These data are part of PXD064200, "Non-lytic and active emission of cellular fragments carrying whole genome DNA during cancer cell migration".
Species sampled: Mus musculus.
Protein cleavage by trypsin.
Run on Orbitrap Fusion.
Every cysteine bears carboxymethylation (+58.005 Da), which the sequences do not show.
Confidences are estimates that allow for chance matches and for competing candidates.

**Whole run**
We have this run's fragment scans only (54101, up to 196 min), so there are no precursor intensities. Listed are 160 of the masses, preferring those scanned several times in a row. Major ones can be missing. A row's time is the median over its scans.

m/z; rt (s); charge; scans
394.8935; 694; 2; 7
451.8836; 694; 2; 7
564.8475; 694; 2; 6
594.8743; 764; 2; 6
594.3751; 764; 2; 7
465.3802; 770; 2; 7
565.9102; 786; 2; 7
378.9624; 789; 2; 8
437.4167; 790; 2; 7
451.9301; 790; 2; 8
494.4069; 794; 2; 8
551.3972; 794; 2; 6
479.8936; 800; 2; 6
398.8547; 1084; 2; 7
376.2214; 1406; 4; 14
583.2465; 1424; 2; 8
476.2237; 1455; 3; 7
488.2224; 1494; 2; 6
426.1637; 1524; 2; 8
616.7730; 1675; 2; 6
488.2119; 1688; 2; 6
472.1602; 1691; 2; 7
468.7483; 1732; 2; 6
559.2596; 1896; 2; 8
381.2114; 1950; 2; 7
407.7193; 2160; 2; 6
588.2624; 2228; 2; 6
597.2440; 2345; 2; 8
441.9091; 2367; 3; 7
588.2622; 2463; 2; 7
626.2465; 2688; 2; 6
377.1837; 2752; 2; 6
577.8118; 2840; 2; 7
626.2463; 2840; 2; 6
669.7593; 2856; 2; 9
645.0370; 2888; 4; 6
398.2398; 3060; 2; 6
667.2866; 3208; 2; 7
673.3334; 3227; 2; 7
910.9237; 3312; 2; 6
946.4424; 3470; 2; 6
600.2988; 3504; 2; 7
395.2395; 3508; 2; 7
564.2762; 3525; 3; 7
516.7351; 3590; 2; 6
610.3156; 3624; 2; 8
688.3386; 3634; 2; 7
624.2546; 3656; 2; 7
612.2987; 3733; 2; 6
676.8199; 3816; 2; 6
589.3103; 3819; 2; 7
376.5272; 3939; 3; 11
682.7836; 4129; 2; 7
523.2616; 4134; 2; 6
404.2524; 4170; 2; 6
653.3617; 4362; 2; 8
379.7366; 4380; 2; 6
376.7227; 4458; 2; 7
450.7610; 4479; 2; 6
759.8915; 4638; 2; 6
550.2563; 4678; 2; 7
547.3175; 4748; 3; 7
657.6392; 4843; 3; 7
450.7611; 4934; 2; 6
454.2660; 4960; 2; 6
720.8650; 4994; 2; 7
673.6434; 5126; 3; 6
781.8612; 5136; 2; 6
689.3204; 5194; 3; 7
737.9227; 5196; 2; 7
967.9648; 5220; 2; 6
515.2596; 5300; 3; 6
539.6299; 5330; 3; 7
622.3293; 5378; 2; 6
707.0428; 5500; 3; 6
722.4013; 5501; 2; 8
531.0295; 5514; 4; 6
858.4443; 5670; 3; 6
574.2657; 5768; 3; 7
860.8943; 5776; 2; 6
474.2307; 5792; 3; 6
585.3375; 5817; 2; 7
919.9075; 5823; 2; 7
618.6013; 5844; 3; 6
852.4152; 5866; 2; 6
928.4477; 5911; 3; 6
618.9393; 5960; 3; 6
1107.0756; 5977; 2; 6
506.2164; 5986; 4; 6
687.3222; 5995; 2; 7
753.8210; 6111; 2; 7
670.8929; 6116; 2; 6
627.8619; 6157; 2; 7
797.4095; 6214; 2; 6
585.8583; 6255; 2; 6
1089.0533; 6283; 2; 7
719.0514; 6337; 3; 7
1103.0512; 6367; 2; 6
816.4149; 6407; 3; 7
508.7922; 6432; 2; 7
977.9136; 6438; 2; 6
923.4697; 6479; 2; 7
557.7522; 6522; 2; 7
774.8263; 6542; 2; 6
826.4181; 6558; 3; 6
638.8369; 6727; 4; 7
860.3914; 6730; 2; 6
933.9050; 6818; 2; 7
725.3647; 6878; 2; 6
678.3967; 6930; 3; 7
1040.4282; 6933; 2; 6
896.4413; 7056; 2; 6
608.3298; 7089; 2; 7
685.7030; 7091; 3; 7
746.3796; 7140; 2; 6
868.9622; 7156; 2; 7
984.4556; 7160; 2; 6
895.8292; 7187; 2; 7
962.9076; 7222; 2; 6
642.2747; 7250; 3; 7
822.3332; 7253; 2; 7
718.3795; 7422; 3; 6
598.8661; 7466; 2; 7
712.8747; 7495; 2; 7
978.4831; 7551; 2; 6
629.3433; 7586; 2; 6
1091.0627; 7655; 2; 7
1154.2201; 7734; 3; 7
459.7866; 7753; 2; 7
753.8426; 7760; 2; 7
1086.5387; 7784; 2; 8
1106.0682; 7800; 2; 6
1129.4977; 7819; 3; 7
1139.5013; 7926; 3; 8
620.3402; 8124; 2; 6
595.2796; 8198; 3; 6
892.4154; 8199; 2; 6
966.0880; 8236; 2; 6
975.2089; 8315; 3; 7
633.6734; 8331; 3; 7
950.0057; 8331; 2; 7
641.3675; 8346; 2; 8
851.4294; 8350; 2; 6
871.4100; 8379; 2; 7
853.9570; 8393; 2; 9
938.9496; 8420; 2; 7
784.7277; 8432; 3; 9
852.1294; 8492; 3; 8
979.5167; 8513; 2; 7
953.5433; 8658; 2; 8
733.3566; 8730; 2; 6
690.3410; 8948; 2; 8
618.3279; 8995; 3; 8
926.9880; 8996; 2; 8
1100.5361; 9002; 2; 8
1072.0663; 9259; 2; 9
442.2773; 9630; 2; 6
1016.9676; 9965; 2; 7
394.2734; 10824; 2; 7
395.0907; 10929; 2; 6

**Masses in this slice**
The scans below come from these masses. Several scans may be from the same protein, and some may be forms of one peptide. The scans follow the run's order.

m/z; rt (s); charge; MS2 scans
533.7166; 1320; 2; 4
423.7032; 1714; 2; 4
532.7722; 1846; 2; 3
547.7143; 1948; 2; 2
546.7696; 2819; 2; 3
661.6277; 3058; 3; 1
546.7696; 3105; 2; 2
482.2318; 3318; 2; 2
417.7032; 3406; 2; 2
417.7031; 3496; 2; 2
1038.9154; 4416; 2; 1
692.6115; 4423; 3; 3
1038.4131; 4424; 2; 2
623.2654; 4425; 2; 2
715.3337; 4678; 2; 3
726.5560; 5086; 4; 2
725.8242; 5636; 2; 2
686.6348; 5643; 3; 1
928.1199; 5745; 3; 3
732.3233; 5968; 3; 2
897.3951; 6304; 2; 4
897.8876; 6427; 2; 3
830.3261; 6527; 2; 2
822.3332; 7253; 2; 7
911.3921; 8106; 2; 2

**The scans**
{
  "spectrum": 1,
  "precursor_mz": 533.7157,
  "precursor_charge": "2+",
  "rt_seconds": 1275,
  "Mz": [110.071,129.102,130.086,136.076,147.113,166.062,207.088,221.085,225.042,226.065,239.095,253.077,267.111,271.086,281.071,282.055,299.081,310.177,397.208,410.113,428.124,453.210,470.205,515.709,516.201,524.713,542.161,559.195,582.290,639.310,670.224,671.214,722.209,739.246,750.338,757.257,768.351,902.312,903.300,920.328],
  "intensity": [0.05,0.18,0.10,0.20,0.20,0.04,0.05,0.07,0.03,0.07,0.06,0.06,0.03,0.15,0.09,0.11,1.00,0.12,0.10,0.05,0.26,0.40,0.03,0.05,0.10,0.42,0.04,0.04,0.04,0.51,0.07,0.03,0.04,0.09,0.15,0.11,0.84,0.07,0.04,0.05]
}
Fragment annotation:
| m/z | ion |
|---|---|
| 299.081 | b2 |
| 768.351 | y7 |
| 639.310 | y6 |
| 524.713 | precursor-H2O²⁺ |
| 453.210 | y8²⁺ |
| 428.124 | b3 |
| 136.076 | immonium Y |
| 147.113 | y1 |
| 129.102 | y1-H2O |
| 271.086 | a2 |
| 750.338 | y7-H2O |
| 310.177 | y2 |
| 757.257 | b7 |
| 130.086 | y1-NH3 |
| 397.208 | y3 |
| 739.246 | b7-H2O |
| 281.071 | b2-H2O |
| 670.224 | b6 |
| 902.312 | b8-H2O |
| 410.113 | b3-H2O |
| 920.328 | b8 |
| 110.071 | immonium H |
| 903.300 | b8-NH3 |
| 582.290 | y5 |
| 267.111 | internal HE |
Interpretation: CHEGGQSYK
Est. probability: 99%
Other contenders: none close
Protein: Fibronectin (Fn1, P11276)

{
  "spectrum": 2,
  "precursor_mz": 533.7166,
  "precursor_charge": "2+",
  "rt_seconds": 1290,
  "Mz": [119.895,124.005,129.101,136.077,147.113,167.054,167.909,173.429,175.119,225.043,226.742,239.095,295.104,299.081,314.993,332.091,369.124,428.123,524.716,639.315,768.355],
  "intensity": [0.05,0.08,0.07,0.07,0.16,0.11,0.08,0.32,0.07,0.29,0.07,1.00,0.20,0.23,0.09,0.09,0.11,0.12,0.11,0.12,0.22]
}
Same precursor as scan 1 and at about the same time. Recurring here: that scan's b2, b3, y1, y6 and y7.
Fragment annotation:
| m/z | ion |
|---|---|
| 299.081 | b2 |
| 768.355 | y7 |
| 147.113 | y1 |
| 428.123 | b3 |
| 639.315 | y6 |
| 524.716 | precursor-H2O²⁺ |
| 129.101 | y1-H2O |
| 136.077 | immonium Y |
Interpretation: CHEGGQSYK
Est. probability: 90%
Other contenders: none close
Protein: Fibronectin (Fn1, P11276)

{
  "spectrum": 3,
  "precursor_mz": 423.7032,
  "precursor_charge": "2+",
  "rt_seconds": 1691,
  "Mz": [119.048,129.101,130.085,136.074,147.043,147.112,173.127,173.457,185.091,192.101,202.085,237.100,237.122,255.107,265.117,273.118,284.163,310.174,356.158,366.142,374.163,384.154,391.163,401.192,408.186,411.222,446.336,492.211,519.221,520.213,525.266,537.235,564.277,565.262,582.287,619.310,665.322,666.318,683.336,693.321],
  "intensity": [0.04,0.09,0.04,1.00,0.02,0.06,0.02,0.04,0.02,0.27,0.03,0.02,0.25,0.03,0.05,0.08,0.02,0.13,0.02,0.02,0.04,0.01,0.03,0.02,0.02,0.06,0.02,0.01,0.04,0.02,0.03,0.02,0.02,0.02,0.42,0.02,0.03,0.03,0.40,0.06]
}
Fragment annotation:
| m/z | ion |
|---|---|
| 136.074 | immonium Y |
| 582.287 | y5 |
| 683.336 | y6 |
| 237.122 | a2 |
| 310.174 | y2 |
| 129.101 | y1-H2O |
| 273.118 | internal TGN |
| 147.112 | y1 |
| 411.222 | y3 |
| 265.117 | b2 |
| 130.085 | y1-NH3 |
| 519.221 | b5-H2O |
| 666.318 | y6-NH3 |
| 255.107 | internal TGN-H2O |
| 525.266 | y4 |
| 665.322 | y6-H2O |
| 565.262 | y5-NH3 |
| 564.277 | y5-H2O |
| 537.235 | b5 |
Interpretation: YTGNTYK
Est. probability: 99%
Other contenders: none close
Protein: Fibronectin (Fn1, P11276)

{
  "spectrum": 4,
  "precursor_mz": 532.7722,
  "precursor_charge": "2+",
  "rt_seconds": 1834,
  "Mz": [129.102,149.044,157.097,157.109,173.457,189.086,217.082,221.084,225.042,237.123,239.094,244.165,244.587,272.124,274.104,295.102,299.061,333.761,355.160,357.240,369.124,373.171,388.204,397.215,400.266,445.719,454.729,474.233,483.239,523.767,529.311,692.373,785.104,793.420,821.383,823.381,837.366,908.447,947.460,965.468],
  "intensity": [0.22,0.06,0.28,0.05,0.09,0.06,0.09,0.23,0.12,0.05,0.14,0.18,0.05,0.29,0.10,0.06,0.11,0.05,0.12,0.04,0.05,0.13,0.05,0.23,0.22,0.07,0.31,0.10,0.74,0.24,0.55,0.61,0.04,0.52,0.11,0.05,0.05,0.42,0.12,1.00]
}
Fragment annotation:
| m/z | ion |
|---|---|
| 965.468 | y8 |
| 483.239 | y8²⁺ |
| 692.373 | y5 |
| 529.311 | y4 |
| 793.420 | y6 |
| 908.447 | y7 |
| 454.729 | y7²⁺ |
| 272.124 | b3 |
| 157.097 | b2 |
| 523.767 | precursor-H2O²⁺ |
| 397.215 | y6²⁺ |
| 129.102 | a2 |
| 400.266 | y3 |
| 244.165 | y2 |
| 373.171 | b4 |
| 947.460 | y8-H2O |
| 355.160 | b4-H2O |
| 821.383 | b7 |
| 474.233 | y8-H2O²⁺ |
| 274.104 | internal GDT |
| 217.082 | internal DT |
| 445.719 | y7-H2O²⁺ |
| 189.086 | internal DT-CO |
| 388.204 | y6-H2O²⁺ |
Interpretation: VGDTYERPK
Est. probability: 99%
Other contenders: none close
Protein: Fibronectin (Fn1, P11276)

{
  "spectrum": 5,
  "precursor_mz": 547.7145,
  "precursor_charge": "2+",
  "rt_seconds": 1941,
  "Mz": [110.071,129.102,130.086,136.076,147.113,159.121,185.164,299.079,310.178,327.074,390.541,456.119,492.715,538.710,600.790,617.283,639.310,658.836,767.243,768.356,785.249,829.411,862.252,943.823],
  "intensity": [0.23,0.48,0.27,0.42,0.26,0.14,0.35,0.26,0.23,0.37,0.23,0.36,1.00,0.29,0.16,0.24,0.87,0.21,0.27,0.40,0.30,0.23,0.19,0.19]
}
Against scan 2, this peptide measures about 28.00 Da heavier. Recurring here: scan 2's y1, y6 and y7. Moved by the same mass: that scan's b2 to 327.074, b3 to 456.119.
Fragment annotation:
| m/z | ion |
|---|---|
| 639.310 | y6 |
| 129.102 | y1-H2O |
| 136.076 | immonium Y |
| 768.356 | y7 |
| 327.074 | b2 |
| 456.119 | b3 |
| 785.249 | b7 |
| 538.710 | precursor-H2O²⁺ |
| 130.086 | y1-NH3 |
| 767.243 | b7-H2O |
| 147.113 | y1 |
| 299.079 | a2 |
| 110.071 | immonium H |
| 310.178 | y2 |
Interpretation: [Formyl]-CHEGGQSYK
Est. probability: 90%
Other contenders: none close
Protein: Fibronectin (Fn1, P11276)

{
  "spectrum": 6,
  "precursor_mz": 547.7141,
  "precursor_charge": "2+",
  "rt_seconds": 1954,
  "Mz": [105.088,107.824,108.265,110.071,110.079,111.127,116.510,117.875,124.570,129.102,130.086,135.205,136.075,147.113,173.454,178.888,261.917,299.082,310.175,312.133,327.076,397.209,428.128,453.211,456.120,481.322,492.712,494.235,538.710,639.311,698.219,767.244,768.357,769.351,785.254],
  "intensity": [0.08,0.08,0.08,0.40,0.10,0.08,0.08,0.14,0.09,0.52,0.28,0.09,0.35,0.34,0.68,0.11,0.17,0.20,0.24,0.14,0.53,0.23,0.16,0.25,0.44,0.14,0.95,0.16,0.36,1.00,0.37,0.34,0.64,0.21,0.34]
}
Same precursor as scan 5 and at about the same time. Shared peaks include scan 5's b2, b3, b7, y1, y2, y6 and y7.
Fragment annotation:
| m/z | ion |
|---|---|
| 639.311 | y6 |
| 768.357 | y7 |
| 327.076 | b2 |
| 129.102 | y1-H2O |
| 456.120 | b3 |
| 110.071 | immonium H |
| 698.219 | b6 |
| 538.710 | precursor-H2O²⁺ |
| 136.075 | immonium Y |
| 147.113 | y1 |
| 767.244 | b7-H2O |
| 785.254 | b7 |
| 130.086 | y1-NH3 |
| 453.211 | y8²⁺ |
| 310.175 | y2 |
| 397.209 | y3 |
| 299.082 | a2 |
| 428.128 | a3 |
Interpretation: [Formyl]-CHEGGQSYK
Est. probability: 90%
Other contenders: none close
Protein: Fibronectin (Fn1, P11276)

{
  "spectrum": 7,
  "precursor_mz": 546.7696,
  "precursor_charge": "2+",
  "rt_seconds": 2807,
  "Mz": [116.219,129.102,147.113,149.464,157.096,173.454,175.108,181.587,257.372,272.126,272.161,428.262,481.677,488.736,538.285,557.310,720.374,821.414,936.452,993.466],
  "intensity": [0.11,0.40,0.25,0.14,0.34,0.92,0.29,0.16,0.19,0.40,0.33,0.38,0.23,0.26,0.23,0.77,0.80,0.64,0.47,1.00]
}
Fragment annotation: none
Interpretation: unidentified

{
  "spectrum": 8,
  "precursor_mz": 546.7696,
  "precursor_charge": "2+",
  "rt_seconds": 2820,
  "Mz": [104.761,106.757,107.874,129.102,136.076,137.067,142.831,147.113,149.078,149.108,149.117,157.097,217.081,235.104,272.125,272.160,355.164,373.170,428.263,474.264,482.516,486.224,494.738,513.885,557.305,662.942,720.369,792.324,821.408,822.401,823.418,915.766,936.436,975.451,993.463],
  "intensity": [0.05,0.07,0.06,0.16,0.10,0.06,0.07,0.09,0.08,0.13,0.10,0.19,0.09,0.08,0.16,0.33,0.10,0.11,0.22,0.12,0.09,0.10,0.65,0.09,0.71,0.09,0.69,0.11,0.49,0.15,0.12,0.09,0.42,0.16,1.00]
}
Fragment annotation: none
Interpretation: not identified

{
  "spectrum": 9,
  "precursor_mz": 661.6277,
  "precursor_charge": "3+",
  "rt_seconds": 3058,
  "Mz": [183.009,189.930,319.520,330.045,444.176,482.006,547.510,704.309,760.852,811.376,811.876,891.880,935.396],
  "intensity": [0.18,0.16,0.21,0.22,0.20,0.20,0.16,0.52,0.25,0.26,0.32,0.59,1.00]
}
Fragment annotation:
| m/z | ion |
|---|---|
| 935.396 | y16²⁺ |
| 891.880 | y15²⁺ |
| 704.309 | y12²⁺ |
| 811.876 | y14²⁺ 13C |
| 811.376 | y14²⁺ |
| 760.852 | y13²⁺ |
Interpretation: ISCTIANRCHEGGQSYK
Est. probability: 90%
Other contenders: none close
Protein: Fibronectin (Fn1, P11276)

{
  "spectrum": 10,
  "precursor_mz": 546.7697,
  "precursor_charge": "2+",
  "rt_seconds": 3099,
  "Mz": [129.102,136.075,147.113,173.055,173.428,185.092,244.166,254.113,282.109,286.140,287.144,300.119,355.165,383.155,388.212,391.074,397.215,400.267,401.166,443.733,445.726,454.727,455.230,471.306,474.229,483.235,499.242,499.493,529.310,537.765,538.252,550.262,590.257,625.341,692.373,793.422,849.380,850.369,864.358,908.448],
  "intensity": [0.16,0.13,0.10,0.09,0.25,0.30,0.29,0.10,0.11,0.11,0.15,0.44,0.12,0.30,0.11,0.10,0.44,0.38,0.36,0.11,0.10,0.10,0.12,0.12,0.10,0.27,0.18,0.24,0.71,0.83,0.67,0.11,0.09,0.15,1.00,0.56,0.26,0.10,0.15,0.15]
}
Relative to scan 4, this peptide measures about 27.99 Da heavier. The peaks in common include that scan's y3, y4, y5, y6, y6²⁺, y7, y7²⁺ and y8²⁺. Shifted by that mass: scan 4's b2 to 185.092, b3 to 300.119, b4 to 401.166, b7 to 849.380.
Fragment annotation:
| m/z | ion |
|---|---|
| 692.373 | y5 |
| 537.765 | precursor-H2O²⁺ |
| 529.310 | y4 |
| 538.252 | precursor-NH3²⁺ |
| 793.422 | y6 |
| 397.215 | y6²⁺ |
| 300.119 | b3 |
| 400.267 | y3 |
| 401.166 | b4 |
| 185.092 | b2 |
| 383.155 | b4-H2O |
| 244.166 | y2 |
| 483.235 | y8²⁺ |
| 849.380 | b7 |
| 129.102 | y1-H2O |
| 908.448 | y7 |
| 136.075 | immonium Y |
| 455.230 | y7²⁺ 13C |
| 388.212 | y6-H2O²⁺ |
| 282.109 | b3-H2O |
| 550.262 | internal TYER |
| 454.727 | y7²⁺ |
| 445.726 | y7-H2O²⁺ |
| 147.113 | y1 |
| 474.229 | y8-H2O²⁺ |
| 173.055 | internal GD |
Interpretation: [Formyl]-VGDTYERPK
Est. probability: 90%
Other contenders: none close
Protein: Fibronectin (Fn1, P11276)

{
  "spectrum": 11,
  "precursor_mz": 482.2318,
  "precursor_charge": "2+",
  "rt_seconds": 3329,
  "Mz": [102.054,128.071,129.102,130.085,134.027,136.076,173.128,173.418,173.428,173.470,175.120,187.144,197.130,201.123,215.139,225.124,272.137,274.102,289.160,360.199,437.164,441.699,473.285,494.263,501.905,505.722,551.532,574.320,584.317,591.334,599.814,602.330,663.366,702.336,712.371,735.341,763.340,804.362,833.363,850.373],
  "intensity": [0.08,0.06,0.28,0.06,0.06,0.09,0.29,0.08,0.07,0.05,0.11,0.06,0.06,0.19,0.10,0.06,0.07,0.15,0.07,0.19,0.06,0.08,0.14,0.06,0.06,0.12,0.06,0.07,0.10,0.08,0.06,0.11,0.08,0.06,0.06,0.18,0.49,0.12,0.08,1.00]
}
Fragment annotation:
| m/z | ion |
|---|---|
| 850.373 | y7 |
| 763.340 | y6 |
| 173.128 | a2 |
| 360.199 | y3 |
| 201.123 | b2 |
| 473.285 | y4 |
| 175.120 | y1 |
| 602.330 | y5 |
| 584.317 | y5-H2O |
| 272.137 | y2-NH3 |
| 289.160 | y2 |
Interpretation: ISCT[Formyl]IANR
Est. probability: 90%
Other contenders: none close
Protein: Fibronectin (Fn1, P11276)

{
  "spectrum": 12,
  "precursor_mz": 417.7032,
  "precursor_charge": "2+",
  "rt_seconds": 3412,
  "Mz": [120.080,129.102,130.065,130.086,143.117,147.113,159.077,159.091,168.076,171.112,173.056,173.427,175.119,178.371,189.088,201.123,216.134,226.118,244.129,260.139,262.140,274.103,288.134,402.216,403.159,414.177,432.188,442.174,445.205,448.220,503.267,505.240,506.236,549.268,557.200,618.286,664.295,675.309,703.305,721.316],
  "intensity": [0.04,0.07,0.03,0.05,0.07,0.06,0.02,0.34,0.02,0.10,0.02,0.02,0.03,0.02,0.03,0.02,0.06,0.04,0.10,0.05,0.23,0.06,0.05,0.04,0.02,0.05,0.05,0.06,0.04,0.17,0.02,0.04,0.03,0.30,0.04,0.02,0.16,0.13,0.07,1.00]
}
Fragment annotation:
| m/z | ion |
|---|---|
| 721.316 | y6 |
| 159.091 | immonium W |
| 549.268 | y4 |
| 262.140 | y2 |
| 448.220 | y3 |
| 664.295 | y5 |
| 171.112 | b2 |
| 244.129 | y2-H2O |
| 129.102 | y1-H2O |
| 703.305 | y6-H2O |
| 143.117 | a2 |
| 274.103 | internal GDT |
| 147.113 | y1 |
| 130.086 | y1-NH3 |
| 288.134 | internal TW |
| 260.139 | internal TW-CO |
| 403.159 | internal DTW |
| 173.056 | internal GD |
Interpretation: IGDTWS[Formyl]K
Est. probability: 90%
Other contenders: none close
Protein: Fibronectin (Fn1, P11276)

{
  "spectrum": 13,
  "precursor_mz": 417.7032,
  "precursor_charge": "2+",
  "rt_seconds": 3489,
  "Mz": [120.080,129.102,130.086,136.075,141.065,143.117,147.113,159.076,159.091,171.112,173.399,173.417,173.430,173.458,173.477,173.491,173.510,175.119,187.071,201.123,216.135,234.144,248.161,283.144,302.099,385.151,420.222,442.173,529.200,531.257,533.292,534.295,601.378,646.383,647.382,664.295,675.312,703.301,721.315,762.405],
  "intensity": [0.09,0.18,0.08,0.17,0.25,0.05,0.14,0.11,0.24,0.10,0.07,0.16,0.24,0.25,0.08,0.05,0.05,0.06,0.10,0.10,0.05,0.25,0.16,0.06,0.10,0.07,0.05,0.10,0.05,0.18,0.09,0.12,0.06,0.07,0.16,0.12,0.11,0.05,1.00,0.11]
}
Same precursor as scan 12. A modification may sit on another residue here, which would move the fragments between the two sites. Recurring here: that scan's b2, y1, y5 and y6.
Fragment annotation:
| m/z | ion |
|---|---|
| 721.315 | y6 |
| 234.144 | y2 |
| 159.091 | immonium W |
| 531.257 | y4-H2O |
| 129.102 | y1-H2O |
| 147.113 | y1 |
| 664.295 | y5 |
| 171.112 | b2 |
| 302.099 | internal GDT[Formyl] |
| 130.086 | y1-NH3 |
| 420.222 | y3 |
| 143.117 | a2 |
| 216.135 | y2-H2O |
| 703.301 | y6-H2O |
Interpretation: IGDT[Formyl]WSK
Est. probability: 90%
Other contenders: none close
Protein: Fibronectin (Fn1, P11276)

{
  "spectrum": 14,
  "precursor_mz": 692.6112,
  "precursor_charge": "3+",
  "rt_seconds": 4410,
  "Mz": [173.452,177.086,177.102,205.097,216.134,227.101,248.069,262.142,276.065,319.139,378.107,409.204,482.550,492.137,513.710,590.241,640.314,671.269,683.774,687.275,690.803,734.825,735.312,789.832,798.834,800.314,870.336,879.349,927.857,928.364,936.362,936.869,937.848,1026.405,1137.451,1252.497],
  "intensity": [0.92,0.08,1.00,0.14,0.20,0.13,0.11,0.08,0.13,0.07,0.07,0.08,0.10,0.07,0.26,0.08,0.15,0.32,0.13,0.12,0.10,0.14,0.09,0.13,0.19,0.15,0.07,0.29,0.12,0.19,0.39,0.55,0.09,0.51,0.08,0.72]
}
Fragment annotation:
| m/z | ion |
|---|---|
| 177.102 | a2 |
| 1252.497 | y10 |
| 936.869 | y15²⁺ 13C |
| 1026.405 | y8 |
| 936.362 | y15²⁺ |
| 671.269 | y5 |
| 879.349 | y14²⁺ |
| 513.710 | y8²⁺ |
| 216.134 | internal SK |
| 928.364 | y15-NH3²⁺ 13C |
| 798.834 | y13²⁺ |
| 800.314 | y6 |
| 205.097 | b2 |
| 789.832 | y13-H2O²⁺ |
| 276.065 | internal NC |
| 227.101 | internal PE |
| 927.857 | y15-NH3²⁺ |
| 248.069 | internal NC-CO |
| 690.803 | y11²⁺ |
| 262.142 | y2 |
| 409.204 | y3 |
| 1137.451 | y9-H2O |
| 319.139 | b3 |
| 870.336 | y14-H2O²⁺ |
| 492.137 | internal NCES |
Interpretation: GFNCESKPEPEETCFDK
Est. probability: 99%
Other contenders: none close
Protein: Fibronectin (Fn1, P11276)

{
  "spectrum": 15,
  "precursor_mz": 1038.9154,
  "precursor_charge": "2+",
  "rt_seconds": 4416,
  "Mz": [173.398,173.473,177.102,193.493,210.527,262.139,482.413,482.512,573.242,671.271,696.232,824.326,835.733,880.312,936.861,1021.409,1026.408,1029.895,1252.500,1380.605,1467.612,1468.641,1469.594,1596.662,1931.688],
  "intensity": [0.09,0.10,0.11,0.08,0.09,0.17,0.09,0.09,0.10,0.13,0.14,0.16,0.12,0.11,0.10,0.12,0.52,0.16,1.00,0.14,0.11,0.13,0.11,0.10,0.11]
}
Fragment annotation:
| m/z | ion |
|---|---|
| 1252.500 | y10 |
| 1026.408 | y8 |
| 262.139 | y2 |
| 824.326 | b7 |
| 1029.895 | precursor-NH3²⁺ |
| 1380.605 | y11 |
| 696.232 | b6 |
| 671.271 | y5 |
| 177.102 | a2 |
| 1467.612 | y12 |
| 1596.662 | y13 |
Interpretation: GFNCESKPEPEETCFDK as its M+1 isotope
Est. probability: 90%
Other contenders: none close
Protein: Fibronectin (Fn1, P11276)

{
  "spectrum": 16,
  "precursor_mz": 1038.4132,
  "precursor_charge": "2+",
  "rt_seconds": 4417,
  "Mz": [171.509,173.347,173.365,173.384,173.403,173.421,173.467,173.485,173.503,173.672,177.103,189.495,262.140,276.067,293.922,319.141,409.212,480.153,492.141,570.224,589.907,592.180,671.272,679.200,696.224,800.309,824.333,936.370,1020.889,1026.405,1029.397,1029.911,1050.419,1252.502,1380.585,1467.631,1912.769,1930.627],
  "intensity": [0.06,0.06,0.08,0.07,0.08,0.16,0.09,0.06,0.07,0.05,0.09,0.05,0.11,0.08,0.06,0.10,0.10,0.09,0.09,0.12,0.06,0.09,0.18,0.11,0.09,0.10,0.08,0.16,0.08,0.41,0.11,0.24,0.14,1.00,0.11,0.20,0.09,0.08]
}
The same neutral mass as scan 14, at another charge and at about the same time. Shared peaks include scan 14's b3, y2, y3, y5, y6, y8, y10 and y15²⁺.
Fragment annotation:
| m/z | ion |
|---|---|
| 1252.502 | y10 |
| 1026.405 | y8 |
| 1029.911 | precursor-NH3²⁺ |
| 1467.631 | y12 |
| 671.272 | y5 |
| 936.370 | y15²⁺ |
| 1050.419 | b9 |
| 570.224 | y4 |
| 262.140 | y2 |
| 1380.585 | y11 |
| 1029.397 | precursor-H2O²⁺ |
| 679.200 | b6-NH3 |
| 409.212 | y3 |
| 800.309 | y6 |
| 319.141 | b3 |
| 592.180 | b5-NH3 |
| 480.153 | b4 |
| 177.103 | a2 |
| 492.141 | internal NCES |
| 696.224 | b6 |
| 824.333 | b7 |
| 276.067 | internal NC |
Interpretation: GFNCESKPEPEETCFDK
Est. probability: 99%
Other contenders: none close
Protein: Fibronectin (Fn1, P11276)

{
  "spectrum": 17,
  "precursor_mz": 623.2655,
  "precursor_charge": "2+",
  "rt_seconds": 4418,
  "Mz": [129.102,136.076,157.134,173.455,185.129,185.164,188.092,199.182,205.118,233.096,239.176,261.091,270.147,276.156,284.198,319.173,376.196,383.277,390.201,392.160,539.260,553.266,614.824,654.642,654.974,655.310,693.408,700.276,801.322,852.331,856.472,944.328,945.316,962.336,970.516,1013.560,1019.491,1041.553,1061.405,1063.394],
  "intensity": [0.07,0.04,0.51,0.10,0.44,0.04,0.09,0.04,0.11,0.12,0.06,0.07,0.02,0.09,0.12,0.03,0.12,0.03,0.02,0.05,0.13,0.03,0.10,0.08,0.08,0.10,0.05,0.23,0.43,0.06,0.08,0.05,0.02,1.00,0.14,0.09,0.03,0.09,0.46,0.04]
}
Fragment annotation:
| m/z | ion |
|---|---|
| 962.336 | y8 |
| 157.134 | a2 |
| 1061.405 | y9 |
| 185.129 | b2 |
| 801.322 | y7 |
| 700.276 | y6 |
| 539.260 | y5 |
| 376.196 | y4 |
| 233.096 | internal VC-CO |
| 284.198 | b3 |
| 261.091 | internal VC |
| 852.331 | b7-H2O |
| 944.328 | y8-H2O |
| 392.160 | y7-H2O²⁺ |
| 136.076 | immonium Y |
| 319.173 | y3 |
| 945.316 | y8-NH3 |
Interpretation: ALVCTCYGGSR
Est. probability: 99%
Other contenders: none close
Protein: Fibronectin (Fn1, P11276)

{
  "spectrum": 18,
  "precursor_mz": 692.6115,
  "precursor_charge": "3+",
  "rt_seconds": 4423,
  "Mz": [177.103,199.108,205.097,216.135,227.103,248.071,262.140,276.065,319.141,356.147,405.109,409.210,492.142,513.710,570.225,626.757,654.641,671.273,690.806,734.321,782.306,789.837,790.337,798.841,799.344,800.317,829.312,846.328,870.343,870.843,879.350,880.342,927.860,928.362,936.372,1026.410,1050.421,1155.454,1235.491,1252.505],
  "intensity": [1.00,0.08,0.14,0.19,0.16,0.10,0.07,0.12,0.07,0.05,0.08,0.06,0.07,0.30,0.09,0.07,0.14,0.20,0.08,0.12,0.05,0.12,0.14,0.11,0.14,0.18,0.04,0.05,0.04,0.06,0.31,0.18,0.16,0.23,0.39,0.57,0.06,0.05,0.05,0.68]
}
Same neutral mass as scan 16, in a different charge state and at about the same time. Recurring here: that scan's y2, y3, y4, y5, y6, y8, y10 and y15²⁺.
Fragment annotation:
| m/z | ion |
|---|---|
| 177.103 | a2 |
| 1252.505 | y10 |
| 1026.410 | y8 |
| 936.372 | y15²⁺ |
| 879.350 | y14²⁺ |
| 513.710 | y8²⁺ |
| 928.362 | y15-NH3²⁺ 13C |
| 671.273 | y5 |
| 216.135 | internal SK |
| 800.317 | y6 |
| 227.103 | internal PE |
| 927.860 | y15-NH3²⁺ |
| 790.337 | y13-H2O²⁺ 13C |
| 205.097 | b2 |
| 799.344 | y13²⁺ 13C |
| 276.065 | internal NC |
| 789.837 | y13-H2O²⁺ |
| 734.321 | y12²⁺ |
| 798.841 | y13²⁺ |
| 248.071 | internal NC-CO |
| 570.225 | y4 |
| 199.108 | internal PE-CO |
| 405.109 | internal NCE |
| 690.806 | y11²⁺ |
| 319.141 | b3 |
| 626.757 | y10²⁺ |
| 492.142 | internal NCES |
| 262.140 | y2 |
| 1050.421 | b9 |
| 409.210 | y3 |
| 870.843 | y14-NH3²⁺ |
| 1235.491 | y10-NH3 |
| 356.147 | internal EPE |
| 782.306 | y6-H2O |
| 1155.454 | y9 |
| 870.343 | y14-H2O²⁺ |
Interpretation: GFNCESKPEPEETCFDK
Est. probability: 99%
Other contenders: none close
Protein: Fibronectin (Fn1, P11276)

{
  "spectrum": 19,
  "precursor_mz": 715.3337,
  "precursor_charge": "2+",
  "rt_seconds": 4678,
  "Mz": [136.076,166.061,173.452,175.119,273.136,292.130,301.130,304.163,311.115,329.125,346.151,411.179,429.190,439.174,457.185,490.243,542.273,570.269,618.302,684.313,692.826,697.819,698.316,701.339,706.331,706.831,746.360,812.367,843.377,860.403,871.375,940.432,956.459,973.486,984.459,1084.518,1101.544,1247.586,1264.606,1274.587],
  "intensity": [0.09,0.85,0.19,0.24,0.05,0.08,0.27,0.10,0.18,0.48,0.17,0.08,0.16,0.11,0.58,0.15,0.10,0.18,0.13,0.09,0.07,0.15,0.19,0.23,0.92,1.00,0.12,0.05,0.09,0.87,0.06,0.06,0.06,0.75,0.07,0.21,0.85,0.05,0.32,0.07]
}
Fragment annotation:
| m/z | ion |
|---|---|
| 706.831 | precursor-NH3²⁺ |
| 706.331 | precursor-H2O²⁺ |
| 860.403 | y6 |
| 1101.544 | y8 |
| 166.061 | b1 |
| 973.486 | y7 |
| 457.185 | b3 |
| 329.125 | b2 |
| 1264.606 | y9 |
| 301.130 | a2 |
| 175.119 | y1 |
| 1084.518 | y8-NH3 |
| 570.269 | b4 |
| 311.115 | b2-H2O |
| 429.190 | a3 |
| 490.243 | y3 |
| 618.302 | y4 |
| 746.360 | y5 |
| 439.174 | b3-H2O |
| 304.163 | y2 |
| 542.273 | y8-H2O²⁺ |
| 136.076 | immonium Y |
| 684.313 | b5 |
| 843.377 | y6-NH3 |
| 292.130 | internal YQ |
| 956.459 | y7-NH3 |
| 940.432 | b7 |
| 1247.586 | y9-NH3 |
| 812.367 | b6 |
Interpretation: [Formyl]-HYQINQQWER
Est. probability: 90%
Other contenders: none close
Protein: Fibronectin (Fn1, P11276)

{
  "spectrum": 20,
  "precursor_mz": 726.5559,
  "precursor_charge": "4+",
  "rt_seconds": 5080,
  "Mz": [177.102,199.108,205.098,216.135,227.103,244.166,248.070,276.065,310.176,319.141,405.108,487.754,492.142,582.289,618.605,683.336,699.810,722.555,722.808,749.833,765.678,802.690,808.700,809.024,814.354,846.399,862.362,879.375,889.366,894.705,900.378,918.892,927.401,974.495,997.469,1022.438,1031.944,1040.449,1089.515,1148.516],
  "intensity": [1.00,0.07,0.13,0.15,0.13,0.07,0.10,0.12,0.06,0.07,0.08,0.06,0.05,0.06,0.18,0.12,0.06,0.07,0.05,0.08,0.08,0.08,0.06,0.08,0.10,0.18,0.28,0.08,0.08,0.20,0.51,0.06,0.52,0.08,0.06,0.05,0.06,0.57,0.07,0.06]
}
Relative to scan 18, the neutral mass is about 827.38 Da heavier. The peaks in common include that scan's b2 and b3. Moved by the same mass, divided by the ion's charge: scan 18's y2 to 1089.515 (y9 here), y8²⁺ to 927.401 (y15²⁺ here), y10²⁺ to 1040.449 (y17²⁺ here).
Fragment annotation:
| m/z | ion |
|---|---|
| 177.102 | a2 |
| 1040.449 | y17²⁺ |
| 927.401 | y15²⁺ |
| 900.378 | y22³⁺ |
| 862.362 | y21³⁺ |
| 618.605 | y15³⁺ |
| 846.399 | y7 |
| 216.135 | internal SK |
| 205.098 | b2 |
| 227.103 | internal PE |
| 276.065 | internal NC |
| 683.336 | y6 |
| 248.070 | internal NC-CO |
| 814.354 | y13²⁺ |
| 974.495 | y8 |
| 749.833 | y12²⁺ |
| 405.108 | internal NCE |
| 765.678 | y19³⁺ |
| 1089.515 | y9 |
| 199.108 | internal PE-CO |
| 319.141 | b3 |
| 582.289 | y5 |
| 918.892 | y15-NH3²⁺ |
| 487.754 | y8²⁺ |
| 1031.944 | y17-NH3²⁺ |
| 310.176 | y2 |
| 492.142 | internal NCES |
Interpretation: GFNCESKPEPEETCFDKYTGNTYK
Est. probability: 99%
Other contenders: none close
Protein: Fibronectin (Fn1, P11276)

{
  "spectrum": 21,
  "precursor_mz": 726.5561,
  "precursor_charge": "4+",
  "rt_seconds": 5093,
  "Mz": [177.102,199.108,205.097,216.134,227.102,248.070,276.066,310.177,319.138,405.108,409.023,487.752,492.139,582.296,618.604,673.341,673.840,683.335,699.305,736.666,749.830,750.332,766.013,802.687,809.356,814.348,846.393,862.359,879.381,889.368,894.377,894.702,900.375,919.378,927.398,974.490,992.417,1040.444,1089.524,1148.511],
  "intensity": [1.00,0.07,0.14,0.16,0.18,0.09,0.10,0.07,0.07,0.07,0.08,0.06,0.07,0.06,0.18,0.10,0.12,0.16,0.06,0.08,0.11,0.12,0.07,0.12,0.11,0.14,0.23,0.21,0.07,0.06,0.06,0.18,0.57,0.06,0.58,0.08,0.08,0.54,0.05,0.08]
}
Same precursor as scan 20 and at about the same time. Shared peaks include that scan's y9, y12²⁺, y13²⁺, y15²⁺, y15³⁺, y17²⁺, y21³⁺ and y22³⁺.
Fragment annotation:
| m/z | ion |
|---|---|
| 177.102 | a2 |
| 927.398 | y15²⁺ |
| 900.375 | y22³⁺ |
| 1040.444 | y17²⁺ |
| 846.393 | y7 |
| 862.359 | y21³⁺ |
| 227.102 | internal PE |
| 618.604 | y15³⁺ |
| 683.335 | y6 |
| 216.134 | internal SK |
| 205.097 | b2 |
| 814.348 | y13²⁺ |
| 750.332 | y12²⁺ 13C |
| 749.830 | y12²⁺ |
| 276.066 | internal NC |
| 248.070 | internal NC-CO |
| 974.490 | y8 |
| 736.666 | y18³⁺ |
| 405.108 | internal NCE |
| 199.108 | internal PE-CO |
| 319.138 | b3 |
| 310.177 | y2 |
| 492.139 | internal NCES |
| 699.305 | y11²⁺ |
| 582.296 | y5 |
| 487.752 | y8²⁺ |
| 1089.524 | y9 |
Interpretation: GFNCESKPEPEETCFDKYTGNTYK
Est. probability: 99%
Other contenders: none close
Protein: Fibronectin (Fn1, P11276)

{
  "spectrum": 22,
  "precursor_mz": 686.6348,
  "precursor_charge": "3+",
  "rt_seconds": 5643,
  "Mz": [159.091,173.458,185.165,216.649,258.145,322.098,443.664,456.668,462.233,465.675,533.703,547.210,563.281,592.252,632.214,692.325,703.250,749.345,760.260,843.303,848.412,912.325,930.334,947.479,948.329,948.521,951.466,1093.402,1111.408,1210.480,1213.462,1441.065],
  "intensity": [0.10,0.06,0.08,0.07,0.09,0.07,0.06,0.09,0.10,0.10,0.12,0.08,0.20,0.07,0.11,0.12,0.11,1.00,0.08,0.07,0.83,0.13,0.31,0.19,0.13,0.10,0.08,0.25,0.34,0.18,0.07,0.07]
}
Fragment annotation:
| m/z | ion |
|---|---|
| 749.345 | y6 |
| 848.412 | y7 |
| 1111.408 | b10 |
| 930.334 | b9-H2O |
| 1093.402 | b10-H2O |
| 563.281 | y4 |
| 947.479 | y8 |
| 1210.480 | b11 |
| 692.325 | y5 |
| 632.214 | b5 |
| 703.250 | b6 |
| 462.233 | y3 |
| 465.675 | b9-H2O²⁺ |
| 159.091 | immonium W |
| 258.145 | y2-H2O |
| 547.210 | b10-H2O²⁺ |
| 843.303 | b8-H2O |
Interpretation: CFDHAAGTSYVVGETWEK
Est. probability: 99%
Other contenders: none close
Protein: Fibronectin (Fn1, P11276)

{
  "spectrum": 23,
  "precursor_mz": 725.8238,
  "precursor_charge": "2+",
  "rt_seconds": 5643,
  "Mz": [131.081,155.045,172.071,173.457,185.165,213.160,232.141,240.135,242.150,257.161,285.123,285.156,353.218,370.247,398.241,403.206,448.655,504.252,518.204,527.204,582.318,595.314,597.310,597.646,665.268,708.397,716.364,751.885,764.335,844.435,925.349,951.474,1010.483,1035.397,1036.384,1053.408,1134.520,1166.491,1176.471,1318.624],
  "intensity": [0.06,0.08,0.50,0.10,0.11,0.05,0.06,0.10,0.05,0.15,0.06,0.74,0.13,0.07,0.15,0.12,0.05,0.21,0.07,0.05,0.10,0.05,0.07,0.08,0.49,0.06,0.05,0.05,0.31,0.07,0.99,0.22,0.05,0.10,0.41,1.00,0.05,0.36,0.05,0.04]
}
Fragment annotation:
| m/z | ion |
|---|---|
| 1053.408 | y9 |
| 925.349 | y8 |
| 285.156 | b3 |
| 172.071 | b2 |
| 665.268 | y6 |
| 1036.384 | y9-NH3 |
| 1166.491 | y10 |
| 764.335 | y7 |
| 504.252 | y5 |
| 257.161 | a3 |
| 398.241 | b4 |
| 403.206 | y4 |
| 1035.397 | y9-H2O |
| 155.045 | b2-NH3 |
| 370.247 | a4 |
| 518.204 | y9-H2O²⁺ |
| 232.141 | y2 |
| 242.150 | internal LQ |
| 527.204 | y9²⁺ |
Interpretation: GNLLQCVCTGNGR
Est. probability: 99%
Other contenders: none close
Protein: Fibronectin (Fn1, P11276)

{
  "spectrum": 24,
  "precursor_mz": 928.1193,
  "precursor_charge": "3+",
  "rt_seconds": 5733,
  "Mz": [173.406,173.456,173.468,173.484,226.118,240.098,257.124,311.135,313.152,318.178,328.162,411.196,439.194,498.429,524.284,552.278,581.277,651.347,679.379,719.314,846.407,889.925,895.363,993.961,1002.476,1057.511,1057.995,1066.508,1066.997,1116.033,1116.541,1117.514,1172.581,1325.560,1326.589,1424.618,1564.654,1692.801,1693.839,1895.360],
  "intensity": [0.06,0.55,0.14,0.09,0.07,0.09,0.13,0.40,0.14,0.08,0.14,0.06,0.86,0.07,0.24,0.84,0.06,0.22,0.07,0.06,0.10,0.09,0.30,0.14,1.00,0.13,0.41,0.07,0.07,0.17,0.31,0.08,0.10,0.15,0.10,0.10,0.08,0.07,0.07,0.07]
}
Fragment annotation:
| m/z | ion |
|---|---|
| 1002.476 | y19²⁺ |
| 439.194 | b4 |
| 552.278 | b5 |
| 1057.995 | y20-NH3²⁺ |
| 311.135 | b3 |
| 1116.541 | y21²⁺ 13C |
| 895.363 | y8 |
| 524.284 | a5 |
| 651.347 | b6 |
| 1116.033 | y21²⁺ |
| 313.152 | internal PQS |
| 328.162 | internal AQQ |
| 993.961 | y19-NH3²⁺ |
| 257.124 | internal QQ |
| 1057.511 | y20-H2O²⁺ |
| 1172.581 | y22²⁺ |
| 846.407 | y16²⁺ |
| 889.925 | y17²⁺ |
| 318.178 | y3 |
| 226.118 | internal QP |
| 1066.508 | y20²⁺ |
| 411.196 | a4 |
Interpretation: [Gln->pyro-Glu]-QAQQIVQPQSPVAVSQSKPGCFDNGK
Est. probability: 90%
Other contenders: none close
Protein: Fibronectin (Fn1, P11276)

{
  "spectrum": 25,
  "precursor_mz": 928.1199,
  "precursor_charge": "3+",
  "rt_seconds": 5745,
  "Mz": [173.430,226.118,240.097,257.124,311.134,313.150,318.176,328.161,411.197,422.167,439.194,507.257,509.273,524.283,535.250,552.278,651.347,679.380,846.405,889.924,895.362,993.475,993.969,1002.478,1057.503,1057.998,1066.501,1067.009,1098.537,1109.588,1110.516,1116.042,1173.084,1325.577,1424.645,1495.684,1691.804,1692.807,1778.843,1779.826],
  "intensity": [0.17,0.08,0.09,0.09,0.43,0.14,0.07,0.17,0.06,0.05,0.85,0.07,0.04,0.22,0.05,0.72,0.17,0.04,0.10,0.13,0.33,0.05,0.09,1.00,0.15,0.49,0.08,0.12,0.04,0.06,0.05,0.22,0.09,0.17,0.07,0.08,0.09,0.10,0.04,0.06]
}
Same precursor as scan 24 and at about the same time. Recurring here: scan 24's b6, y3, y8, y16²⁺, y17²⁺, y19²⁺, y20²⁺ and y21²⁺.
Fragment annotation:
| m/z | ion |
|---|---|
| 1002.478 | y19²⁺ |
| 439.194 | b4 |
| 552.278 | b5 |
| 1057.998 | y20-NH3²⁺ |
| 311.134 | b3 |
| 895.362 | y8 |
| 524.283 | a5 |
| 1116.042 | y21²⁺ |
| 651.347 | b6 |
| 328.161 | internal AQQ |
| 1325.577 | y12 |
| 1057.503 | y20-H2O²⁺ |
| 313.150 | internal PQS |
| 889.924 | y17²⁺ |
| 1067.009 | y20²⁺ 13C |
| 1692.807 | y16 13C |
| 846.405 | y16²⁺ |
| 993.969 | y19-NH3²⁺ |
| 257.124 | internal QQ |
| 1691.804 | y16 |
| 1066.501 | y20²⁺ |
| 1495.684 | y14 |
| 226.118 | internal QP |
| 318.176 | y3 |
| 1424.645 | y13 |
| 411.197 | a4 |
| 993.475 | y19-H2O²⁺ |
| 422.167 | b4-NH3 |
| 535.250 | b5-NH3 |
| 509.273 | internal PQSPV |
| 1778.843 | y17 |
Interpretation: [Gln->pyro-Glu]-QAQQIVQPQSPVAVSQSKPGCFDNGK
Est. probability: 90%
Other contenders: none close
Protein: Fibronectin (Fn1, P11276)

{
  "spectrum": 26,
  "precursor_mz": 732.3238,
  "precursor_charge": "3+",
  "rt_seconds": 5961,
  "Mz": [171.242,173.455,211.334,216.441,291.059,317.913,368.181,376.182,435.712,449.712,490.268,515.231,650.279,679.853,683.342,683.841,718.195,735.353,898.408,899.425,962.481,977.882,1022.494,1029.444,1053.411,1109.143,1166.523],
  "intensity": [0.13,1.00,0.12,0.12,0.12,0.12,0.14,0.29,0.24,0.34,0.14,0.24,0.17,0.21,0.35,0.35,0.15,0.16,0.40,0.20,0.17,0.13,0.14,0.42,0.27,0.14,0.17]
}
Fragment annotation:
| m/z | ion |
|---|---|
| 1029.444 | b9 |
| 898.408 | b8 |
| 449.712 | b8²⁺ |
| 376.182 | y4 |
| 1053.411 | y9 |
| 515.231 | b9²⁺ |
| 650.279 | y6 |
| 1166.523 | y10 |
| 735.353 | b7 |
| 368.181 | b7²⁺ |
Interpretation: RPHETGGYMLECLCLGN[Deamidated]GK
Est. probability: 75%
Other contenders: none close
Protein: Fibronectin (Fn1, P11276), if the peptide is right

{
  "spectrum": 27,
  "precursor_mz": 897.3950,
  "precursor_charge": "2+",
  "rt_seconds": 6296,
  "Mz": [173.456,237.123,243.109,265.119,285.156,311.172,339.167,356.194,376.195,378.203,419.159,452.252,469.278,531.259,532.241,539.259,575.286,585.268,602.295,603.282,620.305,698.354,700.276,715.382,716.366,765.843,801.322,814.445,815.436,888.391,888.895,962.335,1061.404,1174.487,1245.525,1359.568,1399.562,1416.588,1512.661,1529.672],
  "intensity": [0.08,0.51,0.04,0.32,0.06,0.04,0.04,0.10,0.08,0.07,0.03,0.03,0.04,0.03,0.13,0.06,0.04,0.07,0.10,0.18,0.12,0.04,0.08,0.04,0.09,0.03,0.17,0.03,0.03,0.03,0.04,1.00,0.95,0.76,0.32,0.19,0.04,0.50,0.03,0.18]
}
Compared with scan 17, the neutral mass is about 548.26 Da heavier. Shared peaks include that scan's y4, y5, y6, y7, y8 and y9.
Fragment annotation:
| m/z | ion |
|---|---|
| 962.335 | y8 |
| 1061.404 | y9 |
| 1174.487 | y10 |
| 237.123 | a2 |
| 1416.588 | y13 |
| 265.119 | b2 |
| 1245.525 | y11 |
| 1359.568 | y12 |
| 603.282 | b6-NH3 |
| 1529.672 | y14 |
| 801.322 | y7 |
| 532.241 | b5-NH3 |
| 620.305 | b6 |
| 602.295 | b6-H2O |
| 356.194 | internal LGNA |
| 716.366 | b7-NH3 |
| 376.195 | y4 |
| 700.276 | y6 |
| 378.203 | b3 |
| 539.259 | y5 |
| 285.156 | internal LGN |
| 888.895 | precursor-H2O²⁺ 13C |
| 243.109 | internal GNA |
| 1399.562 | y13-NH3 |
| 715.382 | b7-H2O |
| 1512.661 | y14-NH3 |
| 531.259 | b5-H2O |
| 815.436 | b8-NH3 |
| 888.391 | precursor-H2O²⁺ |
| 814.445 | b8-H2O |
Interpretation: TYLGNALVCTCYGGSR
Est. probability: 99%
Other contenders: none close
Protein: Fibronectin (Fn1, P11276)

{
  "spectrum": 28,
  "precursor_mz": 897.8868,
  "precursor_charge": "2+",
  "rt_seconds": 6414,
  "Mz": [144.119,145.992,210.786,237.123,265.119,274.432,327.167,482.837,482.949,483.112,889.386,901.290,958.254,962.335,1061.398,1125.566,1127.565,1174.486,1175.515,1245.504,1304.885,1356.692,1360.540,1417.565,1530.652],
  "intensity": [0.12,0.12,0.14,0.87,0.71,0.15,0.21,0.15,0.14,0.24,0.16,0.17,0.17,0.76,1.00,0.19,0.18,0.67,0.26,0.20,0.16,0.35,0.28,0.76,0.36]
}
Against scan 27, the neutral mass is about 0.98 Da heavier. The peaks in common include scan 27's b2, y8, y9, y10 and y11. Moved by the same mass: that scan's y12 to 1360.540, y13 to 1417.565, y14 to 1530.652.
Fragment annotation:
| m/z | ion |
|---|---|
| 1061.398 | y9 |
| 237.123 | a2 |
| 962.335 | y8 |
| 1417.565 | y13 |
| 265.119 | b2 |
| 1174.486 | y10 |
| 1530.652 | y14 |
| 1360.540 | y12 |
| 1245.504 | y11 |
| 889.386 | precursor-NH3²⁺ |
Interpretation: TYLGN[Deamidated]ALVCTCYGGSR
Est. probability: 90%
Other contenders: none close
Protein: Fibronectin (Fn1, P11276)

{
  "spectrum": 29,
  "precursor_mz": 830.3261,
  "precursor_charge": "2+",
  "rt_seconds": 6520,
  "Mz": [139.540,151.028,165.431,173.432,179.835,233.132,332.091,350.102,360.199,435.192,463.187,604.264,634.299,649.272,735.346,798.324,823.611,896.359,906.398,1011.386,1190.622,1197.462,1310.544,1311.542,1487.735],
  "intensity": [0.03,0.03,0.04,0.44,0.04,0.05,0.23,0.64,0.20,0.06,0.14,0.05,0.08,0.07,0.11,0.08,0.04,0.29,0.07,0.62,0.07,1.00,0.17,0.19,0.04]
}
Fragment annotation:
| m/z | ion |
|---|---|
| 1197.462 | y10 |
| 350.102 | b3 |
| 1011.386 | y9 |
| 896.359 | y8 |
| 332.091 | b3-H2O |
| 360.199 | y4 |
| 1311.542 | y11 13C |
| 1310.544 | y11 |
| 463.187 | b4 |
| 735.346 | y7 |
| 634.299 | y6 |
| 798.324 | precursor-CH4SO²⁺ |
| 649.272 | b5 |
| 435.192 | a4 |
Interpretation: DSM[Oxidation]IWDCTCIGAGR
Est. probability: 99%
Other contenders: none close
Protein: Fibronectin (Fn1, P11276)

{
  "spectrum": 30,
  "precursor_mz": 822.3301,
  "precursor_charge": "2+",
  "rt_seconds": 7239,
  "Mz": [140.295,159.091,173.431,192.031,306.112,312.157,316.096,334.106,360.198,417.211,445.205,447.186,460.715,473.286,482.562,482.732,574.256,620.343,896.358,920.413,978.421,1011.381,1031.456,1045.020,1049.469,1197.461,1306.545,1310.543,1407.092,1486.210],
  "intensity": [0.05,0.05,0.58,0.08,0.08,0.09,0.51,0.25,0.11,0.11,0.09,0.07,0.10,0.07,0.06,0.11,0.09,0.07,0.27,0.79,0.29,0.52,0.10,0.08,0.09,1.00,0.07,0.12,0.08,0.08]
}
Compared with scan 29, this peptide measures about 15.99 Da lighter. Shared peaks include scan 29's y4, y8, y9, y10 and y11. Shifted by that mass: that scan's b3 to 334.106, b4 to 447.186.
Fragment annotation:
| m/z | ion |
|---|---|
| 1197.461 | y10 |
| 1011.381 | y9 |
| 316.096 | b3-H2O |
| 896.358 | y8 |
| 334.106 | b3 |
| 1310.543 | y11 |
| 360.198 | y4 |
| 306.112 | a3 |
| 473.286 | y5 |
| 447.186 | b4 |
| 159.091 | immonium W |
Interpretation: DSMIWDCTCIGAGR
Est. probability: 90%
Other contenders: none close
Protein: Fibronectin (Fn1, P11276)

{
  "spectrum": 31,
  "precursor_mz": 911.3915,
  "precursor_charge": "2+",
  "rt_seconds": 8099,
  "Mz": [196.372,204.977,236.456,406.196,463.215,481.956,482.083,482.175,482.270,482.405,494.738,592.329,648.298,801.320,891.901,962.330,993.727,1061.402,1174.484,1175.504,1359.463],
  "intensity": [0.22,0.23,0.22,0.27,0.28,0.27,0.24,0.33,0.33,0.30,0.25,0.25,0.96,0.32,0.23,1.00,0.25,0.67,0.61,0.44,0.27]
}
Fragment annotation:
| m/z | ion |
|---|---|
| 962.330 | y8 |
| 648.298 | b6 |
| 1061.402 | y9 |
| 1174.484 | y10 |
| 801.320 | y7 |
| 463.215 | b4 |
| 406.196 | b3 |
Interpretation: [Formyl]-TYLGNALVCTCYGGSR
Est. probability: 40%
Other contenders: none close
Protein: Fibronectin (Fn1, P11276), if the peptide is right

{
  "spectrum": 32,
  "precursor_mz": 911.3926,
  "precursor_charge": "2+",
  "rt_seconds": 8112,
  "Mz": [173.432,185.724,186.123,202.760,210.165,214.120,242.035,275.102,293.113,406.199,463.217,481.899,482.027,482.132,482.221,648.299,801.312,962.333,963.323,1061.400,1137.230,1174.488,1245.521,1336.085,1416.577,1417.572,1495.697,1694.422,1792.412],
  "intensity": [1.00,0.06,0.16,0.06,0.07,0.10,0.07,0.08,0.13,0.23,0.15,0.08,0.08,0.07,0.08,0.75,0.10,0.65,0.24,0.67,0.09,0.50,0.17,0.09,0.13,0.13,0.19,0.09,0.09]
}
Relative to scan 27, the neutral mass is about 28.00 Da heavier. Recurring here: that scan's y7, y8, y9, y10, y11 and y13. Shifted by that mass: that scan's b2 to 293.113, b3 to 406.199, b6 to 648.299.
Fragment annotation:
| m/z | ion |
|---|---|
| 648.299 | b6 |
| 1061.400 | y9 |
| 962.333 | y8 |
| 1174.488 | y10 |
| 406.199 | b3 |
| 1245.521 | y11 |
| 463.217 | b4 |
| 1417.572 | y13 13C |
| 293.113 | b2 |
| 1416.577 | y13 |
| 801.312 | y7 |
| 275.102 | b2-H2O |
Interpretation: [Formyl]-TYLGNALVCTCYGGSR
Est. probability: 85%
Other contenders: none close
Protein: Fibronectin (Fn1, P11276)

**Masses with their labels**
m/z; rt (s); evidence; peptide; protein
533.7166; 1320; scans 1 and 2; CHEGGQSYK; Fn1
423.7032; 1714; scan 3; YTGNTYK; Fn1
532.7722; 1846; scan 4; VGDTYERPK; Fn1
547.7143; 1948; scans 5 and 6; [Formyl]-CHEGGQSYK; Fn1
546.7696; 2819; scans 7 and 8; not assigned; -
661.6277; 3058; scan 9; ISCTIANRCHEGGQSYK; Fn1
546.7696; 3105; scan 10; [Formyl]-VGDTYERPK; Fn1
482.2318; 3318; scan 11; ISCT[Formyl]IANR; Fn1
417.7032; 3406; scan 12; IGDTWS[Formyl]K; Fn1
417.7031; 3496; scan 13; IGDT[Formyl]WSK; Fn1
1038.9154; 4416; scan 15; GFNCESKPEPEETCFDK as its M+1 isotope; Fn1
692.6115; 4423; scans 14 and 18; GFNCESKPEPEETCFDK; Fn1
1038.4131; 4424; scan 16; GFNCESKPEPEETCFDK; Fn1
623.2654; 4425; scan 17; ALVCTCYGGSR; Fn1
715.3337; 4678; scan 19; [Formyl]-HYQINQQWER; Fn1
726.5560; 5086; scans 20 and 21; GFNCESKPEPEETCFDKYTGNTYK; Fn1
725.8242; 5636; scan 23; GNLLQCVCTGNGR; Fn1
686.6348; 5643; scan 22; CFDHAAGTSYVVGETWEK; Fn1
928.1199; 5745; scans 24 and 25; [Gln->pyro-Glu]-QAQQIVQPQSPVAVSQSKPGCFDNGK; Fn1
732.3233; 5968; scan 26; RPHETGGYMLECLCLGN[Deamidated]GK (uncertain); Fn1, if the peptide is right
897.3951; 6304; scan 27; TYLGNALVCTCYGGSR; Fn1
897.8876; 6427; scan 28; TYLGN[Deamidated]ALVCTCYGGSR; Fn1
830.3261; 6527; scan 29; DSM[Oxidation]IWDCTCIGAGR; Fn1
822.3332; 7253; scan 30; DSMIWDCTCIGAGR; Fn1
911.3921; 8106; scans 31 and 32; [Formyl]-TYLGNALVCTCYGGSR; Fn1

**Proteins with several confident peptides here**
- Scans 1, 2, 3, 4, 5, 6, 9, 10, 11, 12, 13, 14, 15, 16, 17, 18, 19, 20, 21, 22, 23, 24, 25, 27, 28, 29, 30 and 32: 15 peptides of Fibronectin (Fn1, P11276). These scans cover residues 33-131, 134-150, 187-204, 243-249 and 254-266 of its 2477 residues. Scans 26 and 31 may belong here too.